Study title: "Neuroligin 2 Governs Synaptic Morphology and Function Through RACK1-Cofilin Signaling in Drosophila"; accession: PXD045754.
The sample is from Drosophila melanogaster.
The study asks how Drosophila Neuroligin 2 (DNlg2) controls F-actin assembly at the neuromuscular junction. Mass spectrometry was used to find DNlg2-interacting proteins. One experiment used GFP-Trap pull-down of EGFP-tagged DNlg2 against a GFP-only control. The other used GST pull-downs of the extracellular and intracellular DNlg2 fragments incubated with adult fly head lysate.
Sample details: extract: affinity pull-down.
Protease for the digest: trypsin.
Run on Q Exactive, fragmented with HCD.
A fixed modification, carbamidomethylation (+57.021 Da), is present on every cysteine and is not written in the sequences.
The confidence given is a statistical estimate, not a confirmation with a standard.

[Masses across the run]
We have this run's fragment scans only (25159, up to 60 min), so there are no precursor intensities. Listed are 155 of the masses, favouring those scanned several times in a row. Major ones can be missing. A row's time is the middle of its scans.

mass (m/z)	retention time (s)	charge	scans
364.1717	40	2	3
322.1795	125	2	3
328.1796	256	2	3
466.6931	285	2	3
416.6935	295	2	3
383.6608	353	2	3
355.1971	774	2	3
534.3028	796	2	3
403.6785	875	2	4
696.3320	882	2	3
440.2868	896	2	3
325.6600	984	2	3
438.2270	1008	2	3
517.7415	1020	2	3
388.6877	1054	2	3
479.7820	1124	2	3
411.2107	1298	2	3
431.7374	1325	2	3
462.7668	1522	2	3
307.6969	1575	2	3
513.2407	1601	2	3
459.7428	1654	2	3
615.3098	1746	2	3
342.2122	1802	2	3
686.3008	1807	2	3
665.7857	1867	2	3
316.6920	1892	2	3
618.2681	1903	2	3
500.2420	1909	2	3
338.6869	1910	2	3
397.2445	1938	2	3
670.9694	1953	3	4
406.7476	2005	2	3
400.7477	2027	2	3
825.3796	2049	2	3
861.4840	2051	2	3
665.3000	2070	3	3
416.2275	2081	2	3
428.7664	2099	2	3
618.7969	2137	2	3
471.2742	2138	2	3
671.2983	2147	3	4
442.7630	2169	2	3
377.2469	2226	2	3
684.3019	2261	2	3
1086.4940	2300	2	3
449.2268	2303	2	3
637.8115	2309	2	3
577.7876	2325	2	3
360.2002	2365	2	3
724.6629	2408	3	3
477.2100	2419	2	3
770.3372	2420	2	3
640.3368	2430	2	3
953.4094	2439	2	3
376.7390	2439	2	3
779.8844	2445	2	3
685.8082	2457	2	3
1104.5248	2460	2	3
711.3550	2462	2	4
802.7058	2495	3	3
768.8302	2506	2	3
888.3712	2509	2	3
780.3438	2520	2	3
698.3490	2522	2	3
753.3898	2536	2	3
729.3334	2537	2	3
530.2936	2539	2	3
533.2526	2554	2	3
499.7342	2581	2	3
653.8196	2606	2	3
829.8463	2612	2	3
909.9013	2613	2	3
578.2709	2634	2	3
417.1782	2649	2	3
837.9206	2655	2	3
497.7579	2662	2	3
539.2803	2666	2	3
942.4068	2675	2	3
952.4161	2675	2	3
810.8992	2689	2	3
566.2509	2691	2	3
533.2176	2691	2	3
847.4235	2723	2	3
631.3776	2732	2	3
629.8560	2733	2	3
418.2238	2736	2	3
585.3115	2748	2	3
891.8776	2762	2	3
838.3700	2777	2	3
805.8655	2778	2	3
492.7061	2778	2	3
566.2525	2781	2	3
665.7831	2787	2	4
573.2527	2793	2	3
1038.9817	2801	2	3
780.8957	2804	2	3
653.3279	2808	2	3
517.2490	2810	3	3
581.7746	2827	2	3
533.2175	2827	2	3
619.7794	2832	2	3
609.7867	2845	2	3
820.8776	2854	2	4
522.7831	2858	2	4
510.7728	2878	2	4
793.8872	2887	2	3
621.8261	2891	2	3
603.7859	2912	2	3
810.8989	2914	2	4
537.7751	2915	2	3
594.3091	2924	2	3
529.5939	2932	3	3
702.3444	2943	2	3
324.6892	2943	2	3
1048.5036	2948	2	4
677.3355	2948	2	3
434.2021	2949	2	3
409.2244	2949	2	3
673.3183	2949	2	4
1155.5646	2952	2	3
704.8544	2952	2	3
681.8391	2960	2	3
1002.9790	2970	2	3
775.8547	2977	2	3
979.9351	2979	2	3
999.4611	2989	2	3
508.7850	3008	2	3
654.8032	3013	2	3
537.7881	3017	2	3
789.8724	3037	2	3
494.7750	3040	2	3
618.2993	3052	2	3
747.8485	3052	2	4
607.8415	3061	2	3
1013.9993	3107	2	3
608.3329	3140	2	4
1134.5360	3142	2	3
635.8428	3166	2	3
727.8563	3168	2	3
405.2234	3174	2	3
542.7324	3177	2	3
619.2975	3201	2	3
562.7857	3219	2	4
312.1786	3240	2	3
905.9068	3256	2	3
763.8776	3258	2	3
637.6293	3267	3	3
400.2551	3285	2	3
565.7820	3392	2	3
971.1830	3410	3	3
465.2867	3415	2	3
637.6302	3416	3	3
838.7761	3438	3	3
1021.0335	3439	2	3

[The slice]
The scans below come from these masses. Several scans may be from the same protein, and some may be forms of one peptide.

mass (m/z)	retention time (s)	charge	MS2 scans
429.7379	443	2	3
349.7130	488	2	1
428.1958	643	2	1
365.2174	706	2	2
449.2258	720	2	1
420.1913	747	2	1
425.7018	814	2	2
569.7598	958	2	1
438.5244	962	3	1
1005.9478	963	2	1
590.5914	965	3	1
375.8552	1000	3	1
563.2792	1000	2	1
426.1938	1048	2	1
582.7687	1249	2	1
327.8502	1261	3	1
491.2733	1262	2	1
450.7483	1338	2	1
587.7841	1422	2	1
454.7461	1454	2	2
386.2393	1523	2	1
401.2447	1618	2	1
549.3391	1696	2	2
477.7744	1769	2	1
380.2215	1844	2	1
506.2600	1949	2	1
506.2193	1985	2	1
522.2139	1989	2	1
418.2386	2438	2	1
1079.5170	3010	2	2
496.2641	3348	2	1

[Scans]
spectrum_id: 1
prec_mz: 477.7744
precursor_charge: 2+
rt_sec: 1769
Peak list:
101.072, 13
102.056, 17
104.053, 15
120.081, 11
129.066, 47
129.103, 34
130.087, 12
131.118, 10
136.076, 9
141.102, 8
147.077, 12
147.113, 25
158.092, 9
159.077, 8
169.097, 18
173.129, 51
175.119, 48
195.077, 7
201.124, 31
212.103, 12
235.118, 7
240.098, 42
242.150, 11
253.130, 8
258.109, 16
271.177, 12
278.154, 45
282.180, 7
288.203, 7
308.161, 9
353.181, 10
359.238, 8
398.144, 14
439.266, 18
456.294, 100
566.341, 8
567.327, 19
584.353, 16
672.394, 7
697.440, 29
Matched peaks: 175.119 = y1, 288.203 = y2, 359.238 = y3, 456.294 = y4, 584.353 = y5, 697.440 = y6, 258.109 = b2, 158.092 = y1-NH3, 271.177 = y2-NH3, 439.266 = y4-NH3, 567.327 = y5-NH3, 240.098 = b2-H2O, 353.181 = b3-H2O, 102.056 = a1, 141.102 = internal PA-CO, 169.097 = internal PA, 242.150 = internal QL, 282.180 = internal PAL, 101.072 = immonium Q
Assignment: EQLQPALR [very likely, 90%]

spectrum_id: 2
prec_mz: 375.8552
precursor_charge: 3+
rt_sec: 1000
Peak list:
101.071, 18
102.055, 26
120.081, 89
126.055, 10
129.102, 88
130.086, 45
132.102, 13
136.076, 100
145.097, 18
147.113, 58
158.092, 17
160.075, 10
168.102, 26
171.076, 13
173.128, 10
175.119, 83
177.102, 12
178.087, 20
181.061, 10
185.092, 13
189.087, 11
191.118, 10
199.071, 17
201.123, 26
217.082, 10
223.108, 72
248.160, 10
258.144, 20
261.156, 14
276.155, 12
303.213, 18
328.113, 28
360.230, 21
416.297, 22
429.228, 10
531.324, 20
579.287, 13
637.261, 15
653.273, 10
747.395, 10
Matched peaks: 175.119 = y1, 303.213 = y2, 416.297 = y3, 531.324 = y4, 747.395 = y6, 158.092 = y1-NH3, 429.228 = y7-H2O²⁺, 223.108 = a2, 101.071 = immonium Q, 102.055 = immonium E, 136.076 = immonium Y
Assignment: SYQSEDLKR [near certain, 99%]

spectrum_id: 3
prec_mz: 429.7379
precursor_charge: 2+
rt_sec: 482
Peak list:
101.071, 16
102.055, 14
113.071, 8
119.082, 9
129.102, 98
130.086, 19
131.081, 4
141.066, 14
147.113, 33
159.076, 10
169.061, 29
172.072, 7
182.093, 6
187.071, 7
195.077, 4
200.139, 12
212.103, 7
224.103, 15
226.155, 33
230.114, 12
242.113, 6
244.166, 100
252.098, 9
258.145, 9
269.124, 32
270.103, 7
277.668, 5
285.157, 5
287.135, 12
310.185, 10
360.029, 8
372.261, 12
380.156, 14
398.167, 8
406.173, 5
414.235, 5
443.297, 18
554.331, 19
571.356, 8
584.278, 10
Matched peaks: 147.113 = y1, 244.166 = y2, 372.261 = y3, 443.297 = y4, 571.356 = y5, 187.071 = b2, 129.102 = y1-H2O, 130.086 = y1-NH3, 226.155 = y2-H2O, 554.331 = y5-NH3, 277.668 = y5-NH3²⁺, 169.061 = b2-H2O, 398.167 = b4-H2O, 102.055 = a1, 159.076 = a2, 200.139 = internal AK, 212.103 = internal TQ-H2O, 230.114 = internal TQ, 269.124 = internal GTQ-H2O, 287.135 = internal GTQ, 101.071 = immonium Q
Assignment: EGTQAKPK [near certain, 99%]

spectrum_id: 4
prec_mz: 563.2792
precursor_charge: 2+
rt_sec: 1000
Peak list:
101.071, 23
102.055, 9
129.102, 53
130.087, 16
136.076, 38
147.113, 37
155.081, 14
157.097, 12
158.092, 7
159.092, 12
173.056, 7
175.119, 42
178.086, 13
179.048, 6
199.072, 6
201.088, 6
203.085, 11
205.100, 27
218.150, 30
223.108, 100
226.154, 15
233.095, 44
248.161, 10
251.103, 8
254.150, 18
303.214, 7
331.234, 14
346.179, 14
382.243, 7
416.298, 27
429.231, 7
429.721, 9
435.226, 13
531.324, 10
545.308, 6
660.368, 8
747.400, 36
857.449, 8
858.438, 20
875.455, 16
Same neutral mass as scan 2, at another charge and at about the same time. The peaks in common include that scan's y1, y2, y3, y4 and y6.
Matched peaks: 175.119 = y1, 303.214 = y2, 416.298 = y3, 531.324 = y4, 660.368 = y5, 747.400 = y6, 875.455 = y7, 251.103 = b2, 158.092 = y1-NH3, 857.449 = y7-H2O, 858.438 = y7-NH3, 429.231 = y7-H2O²⁺, 429.721 = y7-NH3²⁺, 233.095 = b2-H2O, 223.108 = a2, 101.071 = immonium Q, 102.055 = immonium E, 136.076 = immonium Y
Assignment: SYQSEDLKR [near certain, 99%]

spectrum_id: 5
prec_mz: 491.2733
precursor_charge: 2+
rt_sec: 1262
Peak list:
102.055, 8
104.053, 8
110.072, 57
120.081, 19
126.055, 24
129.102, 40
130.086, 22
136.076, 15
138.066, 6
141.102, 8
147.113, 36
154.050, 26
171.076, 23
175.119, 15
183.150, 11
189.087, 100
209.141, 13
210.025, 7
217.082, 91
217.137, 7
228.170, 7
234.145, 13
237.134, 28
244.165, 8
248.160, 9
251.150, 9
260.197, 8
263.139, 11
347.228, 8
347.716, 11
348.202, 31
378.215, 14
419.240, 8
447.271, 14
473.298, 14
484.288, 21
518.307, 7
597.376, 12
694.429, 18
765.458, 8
Matched peaks: 147.113 = y1, 248.160 = y2, 347.228 = y3, 484.288 = y4, 597.376 = y5, 694.429 = y6, 347.716 = y6²⁺, 765.458 = y7, 217.082 = b2, 129.102 = y1-H2O, 130.086 = y1-NH3, 189.087 = a2, 209.141 = internal HV-CO, 237.134 = internal HV, 251.150 = internal LH, 348.202 = internal PLH, 419.240 = internal APLH, 447.271 = internal PLHV, 102.055 = immonium E, 110.072 = immonium H
Assignment: SEAPLHVTK [near certain, 99%]

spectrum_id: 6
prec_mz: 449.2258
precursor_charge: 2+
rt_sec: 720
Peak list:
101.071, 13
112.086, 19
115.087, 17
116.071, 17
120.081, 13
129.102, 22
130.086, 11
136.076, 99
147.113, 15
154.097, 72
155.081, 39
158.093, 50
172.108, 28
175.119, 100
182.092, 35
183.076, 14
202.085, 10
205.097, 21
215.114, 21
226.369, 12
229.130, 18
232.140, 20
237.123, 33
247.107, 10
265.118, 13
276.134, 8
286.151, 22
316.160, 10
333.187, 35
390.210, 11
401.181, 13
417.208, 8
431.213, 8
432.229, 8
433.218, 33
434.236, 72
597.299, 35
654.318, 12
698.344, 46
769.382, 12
Matched peaks: 175.119 = y1, 232.140 = y2, 333.187 = y3, 434.236 = y4, 597.299 = y5, 698.344 = y6, 769.382 = y7, 158.093 = y1-NH3, 215.114 = y2-NH3, 316.160 = y3-NH3, 417.208 = y4-NH3, 182.092 = b2-H2O, 183.076 = b2-NH3, 101.071 = a1, 172.108 = a2, 237.123 = internal TY-CO, 247.107 = internal TY-H2O, 265.118 = internal TY, 112.086 = immonium R-NH3, 136.076 = immonium Y
Assignment: QATYTTGR [near certain, 99%]

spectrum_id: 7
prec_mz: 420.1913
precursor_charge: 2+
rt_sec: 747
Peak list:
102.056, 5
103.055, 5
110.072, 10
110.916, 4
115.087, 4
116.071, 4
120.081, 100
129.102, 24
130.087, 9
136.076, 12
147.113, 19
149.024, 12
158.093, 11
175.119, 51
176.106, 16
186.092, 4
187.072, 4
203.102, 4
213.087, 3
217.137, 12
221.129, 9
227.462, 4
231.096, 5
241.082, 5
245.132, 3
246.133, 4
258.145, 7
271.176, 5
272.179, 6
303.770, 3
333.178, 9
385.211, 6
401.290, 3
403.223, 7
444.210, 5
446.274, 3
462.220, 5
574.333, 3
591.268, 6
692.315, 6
Matched peaks: 147.113 = y1, 333.178 = y3, 462.220 = y4, 591.268 = y5, 692.315 = y6, 129.102 = y1-H2O, 130.087 = y1-NH3, 258.145 = y2-H2O, 444.210 = y4-H2O, 221.129 = a2, 187.072 = internal EG, 203.102 = internal TE-CO, 213.087 = internal TE-H2O, 231.096 = internal TE, 102.056 = immonium E, 120.081 = immonium F
Assignment: FTEEGEK [near certain, 99%]

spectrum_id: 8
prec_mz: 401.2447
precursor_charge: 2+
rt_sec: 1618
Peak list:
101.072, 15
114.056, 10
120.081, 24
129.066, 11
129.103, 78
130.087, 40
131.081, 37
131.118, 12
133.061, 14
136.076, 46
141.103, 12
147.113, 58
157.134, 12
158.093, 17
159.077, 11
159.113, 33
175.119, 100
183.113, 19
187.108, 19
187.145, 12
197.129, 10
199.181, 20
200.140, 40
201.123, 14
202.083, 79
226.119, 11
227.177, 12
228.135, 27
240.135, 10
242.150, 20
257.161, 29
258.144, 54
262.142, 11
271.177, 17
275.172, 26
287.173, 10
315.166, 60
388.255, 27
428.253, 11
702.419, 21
Matched peaks: 147.113 = y1, 275.172 = y2, 388.255 = y3, 702.419 = y6, 187.108 = b2, 129.103 = y1-H2O, 130.087 = y1-NH3, 257.161 = y2-H2O, 258.144 = y2-NH3, 159.113 = a2, 315.166 = internal SNI, 428.253 = internal SNIL, 101.072 = immonium Q
Assignment: VSNILQK [near certain, 98%]

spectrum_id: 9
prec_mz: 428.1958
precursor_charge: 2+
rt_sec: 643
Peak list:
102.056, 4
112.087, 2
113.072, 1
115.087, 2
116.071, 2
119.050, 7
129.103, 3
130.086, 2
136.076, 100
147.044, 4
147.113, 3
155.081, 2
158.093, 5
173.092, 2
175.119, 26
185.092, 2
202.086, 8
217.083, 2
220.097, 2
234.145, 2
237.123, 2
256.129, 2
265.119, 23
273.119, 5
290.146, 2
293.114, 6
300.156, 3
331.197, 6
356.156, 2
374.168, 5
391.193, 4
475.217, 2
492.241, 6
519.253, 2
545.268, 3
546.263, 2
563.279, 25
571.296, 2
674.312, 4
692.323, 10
Matched peaks: 175.119 = y1, 290.146 = y2, 391.193 = y3, 492.241 = y4, 563.279 = y5, 692.323 = y6, 293.114 = b2, 158.093 = y1-NH3, 273.119 = y2-NH3, 374.168 = y3-NH3, 475.217 = y4-NH3, 545.268 = y5-H2O, 674.312 = y6-H2O, 265.119 = a2, 155.081 = internal AT-H2O, 173.092 = internal AT, 217.083 = internal TD, 102.056 = immonium E, 112.087 = immonium R-NH3, 136.076 = immonium Y
Assignment: YEATTDR [near certain, 99%]

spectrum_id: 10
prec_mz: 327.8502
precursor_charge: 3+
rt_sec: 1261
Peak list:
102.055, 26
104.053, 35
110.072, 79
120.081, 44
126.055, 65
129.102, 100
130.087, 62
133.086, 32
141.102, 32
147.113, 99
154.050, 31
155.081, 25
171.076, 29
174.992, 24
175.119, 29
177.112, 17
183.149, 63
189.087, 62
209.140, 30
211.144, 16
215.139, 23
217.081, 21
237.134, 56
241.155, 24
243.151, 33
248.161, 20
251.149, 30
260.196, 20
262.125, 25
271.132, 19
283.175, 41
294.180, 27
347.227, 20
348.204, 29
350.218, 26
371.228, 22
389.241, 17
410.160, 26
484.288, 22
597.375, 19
The same neutral mass as scan 5, at another charge and at about the same time. Recurring here: that scan's b2, y1, y2, y3, y4 and y5.
Matched peaks: 147.113 = y1, 248.161 = y2, 347.227 = y3, 484.288 = y4, 597.375 = y5, 217.081 = b2, 129.102 = y1-H2O, 130.087 = y1-NH3, 189.087 = a2, 348.204 = internal PLH, 350.218 = internal LHV, 102.055 = immonium E, 110.072 = immonium H
Assignment: SEAPLHVTK [near certain, 99%]

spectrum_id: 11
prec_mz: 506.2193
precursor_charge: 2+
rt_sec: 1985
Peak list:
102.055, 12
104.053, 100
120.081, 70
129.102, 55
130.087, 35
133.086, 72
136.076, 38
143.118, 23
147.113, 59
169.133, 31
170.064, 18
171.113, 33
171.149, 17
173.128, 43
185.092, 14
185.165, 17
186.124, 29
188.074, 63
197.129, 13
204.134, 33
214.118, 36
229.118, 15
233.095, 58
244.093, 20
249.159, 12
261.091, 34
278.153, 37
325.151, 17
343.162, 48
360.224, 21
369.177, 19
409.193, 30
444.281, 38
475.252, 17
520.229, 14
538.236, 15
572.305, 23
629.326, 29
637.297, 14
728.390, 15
Matched peaks: 147.113 = y1, 278.153 = y2, 409.193 = y3, 538.236 = y4, 261.091 = b2, 129.102 = y1-H2O, 130.087 = y1-NH3, 520.229 = y4-H2O, 233.095 = a2, 325.151 = internal ENV-H2O, 343.162 = internal ENV, 102.055 = immonium E, 104.053 = immonium M
Assignment: MENVEMMK [near certain, 99%]

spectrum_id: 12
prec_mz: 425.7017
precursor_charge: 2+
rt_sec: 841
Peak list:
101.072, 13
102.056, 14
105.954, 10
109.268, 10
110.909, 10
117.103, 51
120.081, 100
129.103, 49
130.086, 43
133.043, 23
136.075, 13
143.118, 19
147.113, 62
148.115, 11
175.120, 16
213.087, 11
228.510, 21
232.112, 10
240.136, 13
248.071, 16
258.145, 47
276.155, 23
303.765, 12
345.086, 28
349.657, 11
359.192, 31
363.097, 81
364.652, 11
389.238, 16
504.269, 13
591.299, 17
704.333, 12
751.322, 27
Matched peaks: 147.113 = y1, 276.155 = y2, 389.238 = y3, 504.269 = y4, 591.299 = y5, 751.322 = y6, 129.103 = y1-H2O, 130.086 = y1-NH3, 258.145 = y2-H2O, 232.112 = a2, 345.086 = internal CSD-H2O, 363.097 = internal CSD, 102.056 = immonium E, 133.043 = immonium C(cam), 148.115 = y1 iso1
Assignment: VCSDIEK [likely, 65%]; or SCDVLEK [long shot, 35%]

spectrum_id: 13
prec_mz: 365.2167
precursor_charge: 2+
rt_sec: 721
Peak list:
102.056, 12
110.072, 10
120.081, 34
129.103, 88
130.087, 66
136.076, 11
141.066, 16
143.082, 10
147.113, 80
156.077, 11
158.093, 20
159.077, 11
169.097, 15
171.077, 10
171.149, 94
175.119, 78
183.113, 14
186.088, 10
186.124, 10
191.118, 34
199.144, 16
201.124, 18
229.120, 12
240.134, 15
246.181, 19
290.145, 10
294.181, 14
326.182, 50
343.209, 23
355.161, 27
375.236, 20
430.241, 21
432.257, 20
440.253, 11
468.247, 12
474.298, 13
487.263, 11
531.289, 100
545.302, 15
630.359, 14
Matched peaks: 175.119 = y1, 343.209 = y3, 430.241 = y4, 531.289 = y5, 630.359 = y6, 199.144 = b2, 158.093 = y1-NH3, 326.182 = y3-NH3, 171.149 = a2
Assignment: VVTSPAR [very likely, 90%]

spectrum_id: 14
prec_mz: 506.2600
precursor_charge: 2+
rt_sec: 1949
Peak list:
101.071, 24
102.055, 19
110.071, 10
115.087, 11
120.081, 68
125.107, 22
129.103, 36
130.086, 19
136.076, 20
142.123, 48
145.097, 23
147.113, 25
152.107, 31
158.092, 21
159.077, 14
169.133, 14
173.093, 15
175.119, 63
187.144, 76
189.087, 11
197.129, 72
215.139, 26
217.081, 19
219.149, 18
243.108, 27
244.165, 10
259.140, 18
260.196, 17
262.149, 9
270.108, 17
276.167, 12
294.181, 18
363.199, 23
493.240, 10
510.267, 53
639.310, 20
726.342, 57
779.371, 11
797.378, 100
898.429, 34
Matched peaks: 175.119 = y1, 276.167 = y2, 363.199 = y3, 510.267 = y4, 639.310 = y5, 726.342 = y6, 797.378 = y7, 898.429 = y8, 215.139 = b2, 158.092 = y1-NH3, 259.140 = y2-NH3, 493.240 = y4-NH3, 779.371 = y7-H2O, 197.129 = b2-H2O, 187.144 = a2, 145.097 = internal TA-CO, 159.077 = internal AS, 173.093 = internal TA, 189.087 = internal ST, 217.081 = internal SE, 102.055 = immonium E, 120.081 = immonium F
Assignment: LTASEFSTR [near certain, 99%]

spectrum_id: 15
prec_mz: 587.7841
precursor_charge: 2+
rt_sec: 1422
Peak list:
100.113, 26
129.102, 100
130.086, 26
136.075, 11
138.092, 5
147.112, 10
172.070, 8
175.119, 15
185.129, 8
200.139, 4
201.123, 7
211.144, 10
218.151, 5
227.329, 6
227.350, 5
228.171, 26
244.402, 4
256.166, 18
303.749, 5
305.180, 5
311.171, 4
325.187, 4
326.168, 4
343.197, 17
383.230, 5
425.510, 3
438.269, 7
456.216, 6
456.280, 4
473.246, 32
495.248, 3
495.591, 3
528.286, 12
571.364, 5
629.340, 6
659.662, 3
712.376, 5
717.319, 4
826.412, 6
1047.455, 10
Matched peaks: none
Assignment: no reliable match

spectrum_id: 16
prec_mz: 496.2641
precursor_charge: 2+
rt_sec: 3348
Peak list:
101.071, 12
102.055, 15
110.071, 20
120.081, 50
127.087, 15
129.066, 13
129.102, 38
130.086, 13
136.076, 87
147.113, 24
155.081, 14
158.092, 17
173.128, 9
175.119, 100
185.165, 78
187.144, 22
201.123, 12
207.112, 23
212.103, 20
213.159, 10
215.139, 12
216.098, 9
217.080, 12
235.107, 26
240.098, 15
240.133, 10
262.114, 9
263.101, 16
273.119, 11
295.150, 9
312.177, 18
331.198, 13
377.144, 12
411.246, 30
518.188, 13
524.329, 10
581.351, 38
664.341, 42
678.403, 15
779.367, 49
Matched peaks: 175.119 = y1, 664.341 = y5, 779.367 = y6, 213.159 = b2, 158.092 = y1-NH3, 273.119 = y2-NH3, 185.165 = a2, 377.144 = internal DFN, 120.081 = immonium F
Assignment: VIDFNLDR [very likely, 90%]
Another precursor seems to contribute: QEYDESGPGIVHR, 3+, precursor 496.23. Ions: 312.177 = y2, 411.246 = y3, 524.329 = y4, 581.351 = y5, 678.403 = y6

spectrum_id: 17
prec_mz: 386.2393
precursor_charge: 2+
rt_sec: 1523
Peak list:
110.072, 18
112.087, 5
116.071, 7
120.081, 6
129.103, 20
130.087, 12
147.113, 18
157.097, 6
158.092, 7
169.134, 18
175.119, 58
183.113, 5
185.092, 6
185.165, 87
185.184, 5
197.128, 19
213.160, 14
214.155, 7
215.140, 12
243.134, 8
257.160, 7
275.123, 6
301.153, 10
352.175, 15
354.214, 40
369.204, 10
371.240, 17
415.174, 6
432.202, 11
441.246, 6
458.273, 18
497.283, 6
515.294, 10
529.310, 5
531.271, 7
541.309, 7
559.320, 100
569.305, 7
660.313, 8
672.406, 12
Matched peaks: 175.119 = y1, 371.240 = y3, 458.273 = y4, 559.320 = y5, 672.406 = y6, 213.160 = b2, 158.092 = y1-NH3, 257.160 = y2-NH3, 354.214 = y3-NH3, 441.246 = y4-NH3, 541.309 = y5-H2O, 185.165 = a2, 157.097 = internal SP-CO, 169.134 = internal PV-CO, 185.092 = internal SP, 197.128 = internal PV, 215.140 = internal IT, 112.087 = immonium R-NH3
Assignment: VITSPVR [near certain, 99%]

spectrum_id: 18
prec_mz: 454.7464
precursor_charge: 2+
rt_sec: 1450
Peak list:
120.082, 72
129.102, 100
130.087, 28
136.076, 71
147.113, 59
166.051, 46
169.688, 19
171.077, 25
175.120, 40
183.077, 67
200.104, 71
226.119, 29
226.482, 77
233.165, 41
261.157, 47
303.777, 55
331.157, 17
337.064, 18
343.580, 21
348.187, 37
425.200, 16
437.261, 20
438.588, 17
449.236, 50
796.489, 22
Matched peaks: 147.113 = y1, 261.157 = y2, 348.187 = y3, 449.236 = y4, 200.104 = b2, 129.102 = y1-H2O, 130.087 = y1-NH3, 183.077 = b2-NH3, 120.082 = immonium F
Assignment: AQFITSNK [very likely, 95%]

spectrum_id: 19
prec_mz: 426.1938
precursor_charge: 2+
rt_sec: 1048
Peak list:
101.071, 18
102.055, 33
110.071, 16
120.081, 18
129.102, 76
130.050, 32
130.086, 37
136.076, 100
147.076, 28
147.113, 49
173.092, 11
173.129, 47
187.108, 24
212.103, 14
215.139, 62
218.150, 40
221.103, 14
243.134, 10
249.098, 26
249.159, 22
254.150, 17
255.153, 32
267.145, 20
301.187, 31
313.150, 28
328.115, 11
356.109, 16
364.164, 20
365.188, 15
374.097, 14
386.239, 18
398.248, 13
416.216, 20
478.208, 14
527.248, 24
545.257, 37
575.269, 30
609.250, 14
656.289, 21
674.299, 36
Matched peaks: 147.113 = y1, 218.150 = y2, 365.188 = y3, 609.250 = y5, 243.134 = b2, 129.102 = y1-H2O, 130.086 = y1-NH3, 301.187 = y3-CH4SO, 416.216 = y4-CH4SO, 545.257 = y5-CH4SO, 674.299 = y6-CH4SO, 215.139 = a2, 102.055 = immonium E
Assignment: LEEDM(ox)AK [near certain, 98%]

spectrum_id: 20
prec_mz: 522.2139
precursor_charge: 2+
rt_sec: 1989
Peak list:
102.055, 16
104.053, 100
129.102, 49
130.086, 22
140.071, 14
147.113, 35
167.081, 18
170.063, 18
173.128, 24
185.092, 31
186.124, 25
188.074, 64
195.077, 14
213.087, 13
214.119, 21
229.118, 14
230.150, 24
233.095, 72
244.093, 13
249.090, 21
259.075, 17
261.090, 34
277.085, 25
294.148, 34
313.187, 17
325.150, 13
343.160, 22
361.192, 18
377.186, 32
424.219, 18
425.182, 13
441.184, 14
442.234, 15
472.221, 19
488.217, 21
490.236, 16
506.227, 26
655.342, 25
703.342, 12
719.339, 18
Matched peaks: 147.113 = y1, 294.148 = y2, 425.182 = y3, 277.085 = b2, 129.102 = y1-H2O, 130.086 = y1-NH3, 230.150 = y2-CH4SO, 361.192 = y3-CH4SO, 490.236 = y4-CH4SO, 703.342 = y6-CH4SO, 213.087 = b2-CH4SO, 259.075 = b2-H2O, 249.090 = a2, 325.150 = internal ENV-H2O, 343.160 = internal ENV, 102.055 = immonium E, 104.053 = immonium M
Assignment: M(ox)ENVEMM(ox)K [toss-up, 55%]; or MENVEM(ox)M(ox)K [long shot, 35%]

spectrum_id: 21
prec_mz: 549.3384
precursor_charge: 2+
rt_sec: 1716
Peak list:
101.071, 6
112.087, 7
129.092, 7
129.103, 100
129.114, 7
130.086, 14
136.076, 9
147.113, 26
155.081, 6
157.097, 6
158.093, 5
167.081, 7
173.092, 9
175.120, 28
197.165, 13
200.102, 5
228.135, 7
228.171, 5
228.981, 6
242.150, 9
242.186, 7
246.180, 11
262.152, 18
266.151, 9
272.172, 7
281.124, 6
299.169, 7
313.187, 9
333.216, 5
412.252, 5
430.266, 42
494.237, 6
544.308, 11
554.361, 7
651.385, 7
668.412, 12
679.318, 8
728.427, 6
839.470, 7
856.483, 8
Matched peaks: 147.113 = y1, 246.180 = y2, 333.216 = y3, 430.266 = y4, 544.308 = y5, 728.427 = y7, 856.483 = y8, 242.186 = b2, 554.361 = b5, 668.412 = b6, 129.103 = y1-H2O, 130.086 = y1-NH3, 228.171 = y2-H2O, 412.252 = y4-H2O, 839.470 = y8-NH3, 651.385 = b6-NH3, 299.169 = internal AIN, 313.187 = internal LQA, 101.071 = immonium Q
Assignment: KLQAINPSVK [near certain, 99%]

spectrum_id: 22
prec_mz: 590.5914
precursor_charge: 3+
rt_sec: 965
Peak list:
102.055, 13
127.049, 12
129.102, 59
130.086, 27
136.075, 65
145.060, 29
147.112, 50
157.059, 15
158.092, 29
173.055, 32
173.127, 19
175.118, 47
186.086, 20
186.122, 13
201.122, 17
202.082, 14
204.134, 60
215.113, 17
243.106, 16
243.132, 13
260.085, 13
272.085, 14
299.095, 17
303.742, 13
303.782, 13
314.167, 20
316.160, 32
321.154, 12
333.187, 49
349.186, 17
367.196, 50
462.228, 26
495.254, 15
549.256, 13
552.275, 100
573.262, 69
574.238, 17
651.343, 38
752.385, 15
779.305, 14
Matched peaks: 147.112 = y1, 204.134 = y2, 367.196 = y3, 495.254 = y5, 552.275 = y6, 651.343 = y7, 752.385 = y8, 173.055 = b2, 260.085 = b3, 129.102 = y1-H2O, 130.086 = y1-NH3, 186.122 = y2-H2O, 349.186 = y3-H2O, 299.095 = b4-H2O, 145.060 = a2, 158.092 = internal GQ-CO, 173.127 = internal TV-CO, 186.086 = internal GQ, 201.122 = internal TV, 202.082 = internal NS, 215.113 = internal QN-CO, 243.106 = internal QN, 136.075 = immonium Y
Assignment: DGSGGQNSNNSTVGGAYGK [very likely, 90%]

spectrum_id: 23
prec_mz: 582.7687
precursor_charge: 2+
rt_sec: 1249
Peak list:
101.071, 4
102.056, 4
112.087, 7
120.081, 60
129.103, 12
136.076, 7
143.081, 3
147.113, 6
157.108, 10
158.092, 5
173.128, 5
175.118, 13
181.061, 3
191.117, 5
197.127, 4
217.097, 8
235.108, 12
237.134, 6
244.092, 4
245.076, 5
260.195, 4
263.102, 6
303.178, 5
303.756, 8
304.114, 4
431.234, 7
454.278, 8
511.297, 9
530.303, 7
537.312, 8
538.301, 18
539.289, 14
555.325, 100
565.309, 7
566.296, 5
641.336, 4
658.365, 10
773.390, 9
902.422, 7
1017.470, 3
Matched peaks: 175.118 = y1, 303.178 = y2, 431.234 = y3, 530.303 = y4, 658.365 = y5, 773.390 = y6, 902.422 = y7, 1017.470 = y8, 263.102 = b2, 157.108 = y1-H2O, 158.092 = y1-NH3, 641.336 = y5-NH3, 235.108 = a2, 101.071 = immonium Q, 102.056 = immonium E, 112.087 = immonium R-NH3, 120.081 = immonium F
Assignment: FDEDQVQQR [near certain, 99%]

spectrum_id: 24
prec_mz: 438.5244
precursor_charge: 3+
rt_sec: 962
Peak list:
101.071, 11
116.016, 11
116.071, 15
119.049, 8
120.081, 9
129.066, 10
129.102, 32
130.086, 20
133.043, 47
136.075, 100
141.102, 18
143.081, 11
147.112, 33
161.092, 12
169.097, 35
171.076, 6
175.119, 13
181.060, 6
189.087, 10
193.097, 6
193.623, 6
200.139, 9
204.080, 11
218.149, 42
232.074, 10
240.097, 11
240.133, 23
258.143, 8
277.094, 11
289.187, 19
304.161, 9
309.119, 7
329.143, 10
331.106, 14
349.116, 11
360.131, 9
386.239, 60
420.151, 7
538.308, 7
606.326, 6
Matched peaks: 147.112 = y1, 218.149 = y2, 289.187 = y3, 386.239 = y4, 193.623 = y4²⁺, 606.326 = y6, 189.087 = b2, 349.116 = b3, 420.151 = b4, 129.102 = y1-H2O, 130.086 = y1-NH3, 200.139 = y2-H2O, 171.076 = b2-H2O, 331.106 = b3-H2O, 161.092 = a2, 141.102 = internal PA-CO, 143.081 = internal AA, 169.097 = internal PA, 204.080 = internal CA-CO, 232.074 = internal CA, 240.133 = internal PAA, 360.131 = internal CAQ, 101.071 = immonium Q, 133.043 = immonium C(cam), 136.075 = immonium Y
Assignment: STCAQCGYPAAK [near certain, 99%]

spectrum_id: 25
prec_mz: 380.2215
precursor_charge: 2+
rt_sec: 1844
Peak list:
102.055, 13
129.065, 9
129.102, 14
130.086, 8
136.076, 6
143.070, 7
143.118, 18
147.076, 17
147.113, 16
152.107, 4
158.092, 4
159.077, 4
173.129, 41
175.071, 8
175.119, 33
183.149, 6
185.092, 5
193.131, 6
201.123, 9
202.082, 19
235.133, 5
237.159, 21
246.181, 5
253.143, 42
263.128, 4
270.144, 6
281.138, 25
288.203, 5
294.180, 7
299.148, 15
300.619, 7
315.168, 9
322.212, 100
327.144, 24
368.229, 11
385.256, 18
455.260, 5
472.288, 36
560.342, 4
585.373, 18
Matched peaks: 175.119 = y1, 288.203 = y2, 385.256 = y3, 472.288 = y4, 585.373 = y5, 175.071 = b2, 158.092 = y1-NH3, 368.229 = y3-NH3, 455.260 = y4-NH3, 270.144 = b3-H2O, 147.076 = a2
Assignment: SSLSPLR [near certain, 99%]

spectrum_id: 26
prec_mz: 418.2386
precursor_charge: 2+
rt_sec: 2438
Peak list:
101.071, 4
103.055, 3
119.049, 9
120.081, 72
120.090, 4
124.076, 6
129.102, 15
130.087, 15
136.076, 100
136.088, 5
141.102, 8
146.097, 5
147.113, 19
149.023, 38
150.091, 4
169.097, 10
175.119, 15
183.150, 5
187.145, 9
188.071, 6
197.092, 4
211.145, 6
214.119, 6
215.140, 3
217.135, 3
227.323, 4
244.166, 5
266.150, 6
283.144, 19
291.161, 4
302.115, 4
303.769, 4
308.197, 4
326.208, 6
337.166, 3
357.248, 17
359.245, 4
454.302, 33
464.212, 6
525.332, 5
Matched peaks: 147.113 = y1, 357.248 = y3, 454.302 = y4, 525.332 = y5, 129.102 = y1-H2O, 130.087 = y1-NH3, 283.144 = a2, 141.102 = internal AP-CO, 169.097 = internal AP, 183.150 = internal PI-CO, 211.145 = internal PI, 266.150 = internal APP, 308.197 = internal PPI, 120.081 = immonium F, 136.076 = immonium Y
Assignment: YFAPPIK [near certain, 98%]

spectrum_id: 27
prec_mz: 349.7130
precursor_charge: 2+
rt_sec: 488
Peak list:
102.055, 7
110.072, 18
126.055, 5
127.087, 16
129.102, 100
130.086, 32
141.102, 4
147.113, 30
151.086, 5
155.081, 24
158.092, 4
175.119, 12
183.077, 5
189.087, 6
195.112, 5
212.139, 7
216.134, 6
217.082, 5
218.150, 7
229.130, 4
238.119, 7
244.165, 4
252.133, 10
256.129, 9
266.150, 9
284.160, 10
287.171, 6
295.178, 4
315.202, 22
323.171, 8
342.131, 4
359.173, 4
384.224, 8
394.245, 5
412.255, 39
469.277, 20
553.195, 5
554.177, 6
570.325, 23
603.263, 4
Matched peaks: 147.113 = y1, 218.150 = y2, 315.202 = y3, 412.255 = y4, 469.277 = y5, 570.325 = y6, 287.171 = b3, 384.224 = b4, 129.102 = y1-H2O, 130.086 = y1-NH3, 394.245 = y4-H2O, 212.139 = b2-H2O, 238.119 = internal TGP-H2O, 252.133 = internal GPP, 256.129 = internal TGP, 266.150 = internal PPA, 323.171 = internal GPPA
Assignment: KTGPPAK [near certain, 99%]

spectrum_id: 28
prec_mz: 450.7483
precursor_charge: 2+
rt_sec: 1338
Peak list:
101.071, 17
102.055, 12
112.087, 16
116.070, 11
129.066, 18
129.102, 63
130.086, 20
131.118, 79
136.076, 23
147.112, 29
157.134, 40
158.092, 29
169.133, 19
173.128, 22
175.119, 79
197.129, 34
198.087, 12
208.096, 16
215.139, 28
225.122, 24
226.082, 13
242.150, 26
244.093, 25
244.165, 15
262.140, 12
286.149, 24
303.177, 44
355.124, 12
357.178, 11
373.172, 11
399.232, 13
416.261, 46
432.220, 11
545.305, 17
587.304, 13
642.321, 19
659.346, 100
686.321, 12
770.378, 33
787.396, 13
Matched peaks: 175.119 = y1, 303.177 = y3, 416.261 = y4, 545.305 = y5, 659.346 = y6, 242.150 = b2, 158.092 = y1-NH3, 286.149 = y3-NH3, 399.232 = y4-NH3, 642.321 = y6-NH3, 770.378 = y7-NH3, 225.122 = b2-NH3, 129.066 = internal GA, 226.082 = internal NE-H2O, 244.093 = internal NE, 357.178 = internal NEL, 101.071 = immonium Q, 102.055 = immonium E, 112.087 = immonium R-NH3
Assignment: LQNELGAR [near certain, 99%]

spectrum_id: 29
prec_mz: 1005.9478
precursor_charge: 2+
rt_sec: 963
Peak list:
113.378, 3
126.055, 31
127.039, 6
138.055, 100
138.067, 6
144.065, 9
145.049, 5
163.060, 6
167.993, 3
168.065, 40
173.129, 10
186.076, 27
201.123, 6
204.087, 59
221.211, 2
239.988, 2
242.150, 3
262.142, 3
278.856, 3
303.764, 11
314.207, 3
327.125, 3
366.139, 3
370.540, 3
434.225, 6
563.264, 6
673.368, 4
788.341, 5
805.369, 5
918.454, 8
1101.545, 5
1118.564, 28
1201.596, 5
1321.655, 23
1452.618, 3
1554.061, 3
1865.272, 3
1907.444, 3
Matched peaks: 262.142 = y2, 434.225 = y4, 563.264 = y5, 805.369 = y7, 918.454 = y8, 201.123 = b2, 314.207 = b3, 788.341 = y7-NH3, 173.129 = a2, 138.055 = ox HexNAc fragment, 144.065 = ox HexNAc fragment, 168.065 = ox HexNAc-2H2O, 186.076 = ox HexNAc-H2O, 204.087 = ox HexNAc, 366.139 = ox HexHexNAc, 1118.564 = Y0, 1321.655 = Y1, 242.150 = internal LQ
Assignment: TVLQN(HexNAc2Hex3)ETADK [very likely, 90%]

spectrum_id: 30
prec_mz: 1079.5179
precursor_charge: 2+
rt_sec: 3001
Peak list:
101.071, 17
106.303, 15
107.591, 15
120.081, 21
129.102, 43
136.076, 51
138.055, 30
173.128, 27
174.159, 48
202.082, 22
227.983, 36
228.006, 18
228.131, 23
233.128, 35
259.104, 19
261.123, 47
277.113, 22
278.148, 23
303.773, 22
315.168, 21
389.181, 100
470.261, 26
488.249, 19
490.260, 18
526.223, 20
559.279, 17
Matched peaks: none
Assignment: no confident match

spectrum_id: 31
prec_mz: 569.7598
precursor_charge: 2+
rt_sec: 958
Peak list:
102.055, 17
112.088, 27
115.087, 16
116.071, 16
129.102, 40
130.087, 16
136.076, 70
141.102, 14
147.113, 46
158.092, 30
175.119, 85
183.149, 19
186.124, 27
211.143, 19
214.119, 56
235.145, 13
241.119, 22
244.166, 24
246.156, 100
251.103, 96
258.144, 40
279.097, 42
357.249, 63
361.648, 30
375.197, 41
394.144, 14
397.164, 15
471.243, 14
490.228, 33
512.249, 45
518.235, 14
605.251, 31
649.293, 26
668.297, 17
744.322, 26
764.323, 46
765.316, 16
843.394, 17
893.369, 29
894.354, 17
Matched peaks: 175.119 = y1, 246.156 = y2, 375.197 = y3, 490.228 = y4, 605.251 = y5, 512.249 = y8²⁺, 279.097 = b2, 649.293 = b5, 764.323 = b6, 893.369 = b7, 158.092 = y1-NH3, 744.322 = y6-NH3, 843.394 = y7-NH3, 251.103 = a2, 102.055 = immonium E, 112.088 = immonium R-NH3, 136.076 = immonium Y
Assignment: DYVRDDEAR [near certain, 99%]

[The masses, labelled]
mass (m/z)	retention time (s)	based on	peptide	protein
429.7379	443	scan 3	EGTQAKPK	RpL37-1
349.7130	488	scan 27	KTGPPAK	Pdi
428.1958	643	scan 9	YEATTDR	Galactose mutarotase (B5RJN5)
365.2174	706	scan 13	VVTSPAR	CG45076
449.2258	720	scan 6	QATYTTGR	Mitochondrial 2-oxoglutarate/malate carrier protein (Q9VAJ9)
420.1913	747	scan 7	FTEEGEK	mRpL24
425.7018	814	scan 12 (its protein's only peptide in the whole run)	VCSDIEK (uncertain)	Dbp80, if the peptide is right (rests on one peptide)
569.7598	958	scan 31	DYVRDDEAR	Ance
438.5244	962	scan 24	STCAQCGYPAAK	RpL37-1
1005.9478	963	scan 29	TVLQN(HexNAc2Hex3)ETADK	Spn27A
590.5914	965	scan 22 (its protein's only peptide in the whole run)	DGSGGQNSNNSTVGGAYGK	Hrb27C (rests on one peptide)
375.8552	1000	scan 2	SYQSEDLKR	Ance
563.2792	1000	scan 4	SYQSEDLKR	Ance
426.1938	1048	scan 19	LEEDM(ox)AK	Pdi
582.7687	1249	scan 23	FDEDQVQQR	Cyp6a20
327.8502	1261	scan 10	SEAPLHVTK	mRpL24
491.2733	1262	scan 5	SEAPLHVTK	mRpL24
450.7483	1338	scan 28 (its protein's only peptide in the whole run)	LQNELGAR	l(2)37Bb (rests on one peptide)
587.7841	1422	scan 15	unassigned	-
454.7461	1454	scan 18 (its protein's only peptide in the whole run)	AQFITSNK	ER membrane protein complex subunit 10 (Q29QP3) (rests on one peptide)
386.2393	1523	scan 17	VITSPVR	CG45076
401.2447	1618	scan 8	VSNILQK	Spn27A
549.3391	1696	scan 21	KLQAINPSVK	Fbp2
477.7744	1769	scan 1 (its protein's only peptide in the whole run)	EQLQPALR	Tnpo-SR (rests on one peptide)
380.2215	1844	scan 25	SSLSPLR	CG45076
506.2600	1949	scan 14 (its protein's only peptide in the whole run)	LTASEFSTR	LD34157p (Q9VCK6) (rests on one peptide)
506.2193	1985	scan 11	MENVEMMK	Fbp2
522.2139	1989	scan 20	M(ox)ENVEMM(ox)K (site uncertain)	Fbp2
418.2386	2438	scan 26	YFAPPIK	mRpL16
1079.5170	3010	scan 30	unassigned	-
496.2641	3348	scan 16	VIDFNLDR	Pdi

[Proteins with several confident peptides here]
- Scans 2, 4 and 31: 2 peptides of Angiotensin-converting enzyme (Ance, Q10714). These scans cover residues 87-95 and 419-427 of its 615 residues.
- Scans 3 and 24: 2 peptides of Large ribosomal subunit protein eL37A (RpL37-1, Q9VXX8). These scans cover residues 32-43 and 80-87 of its 93 residues.
- Scans 5, 7 and 10: 2 peptides of Large ribosomal subunit protein uL24m (mRpL24, Q9VMY1). These scans cover residues 139-147 and 166-172 of its 247 residues.
- Scans 8 and 29: 2 peptides of Serine protease inhibitor 27A (Spn27A, Q9V3N1). These scans cover residues 83-92 and 377-383 of its 447 residues.
- Scans 11, 20 and 21: 2 peptides of Fat body protein 2 (Fbp2, P54398). These scans cover residues 40-57 of its 256 residues.
- Scans 13, 17 and 25: 3 peptides of Uncharacterized protein CG45076 (CG45076, C0HK92). These scans cover residues 65-71, 150-156 and 164-170 of its 619 residues.
- Scans 16, 19 and 27: 3 peptides of Protein disulfide-isomerase (Pdi, P54399). These scans cover residues 132-138, 320-326 and 453-460 of its 496 residues.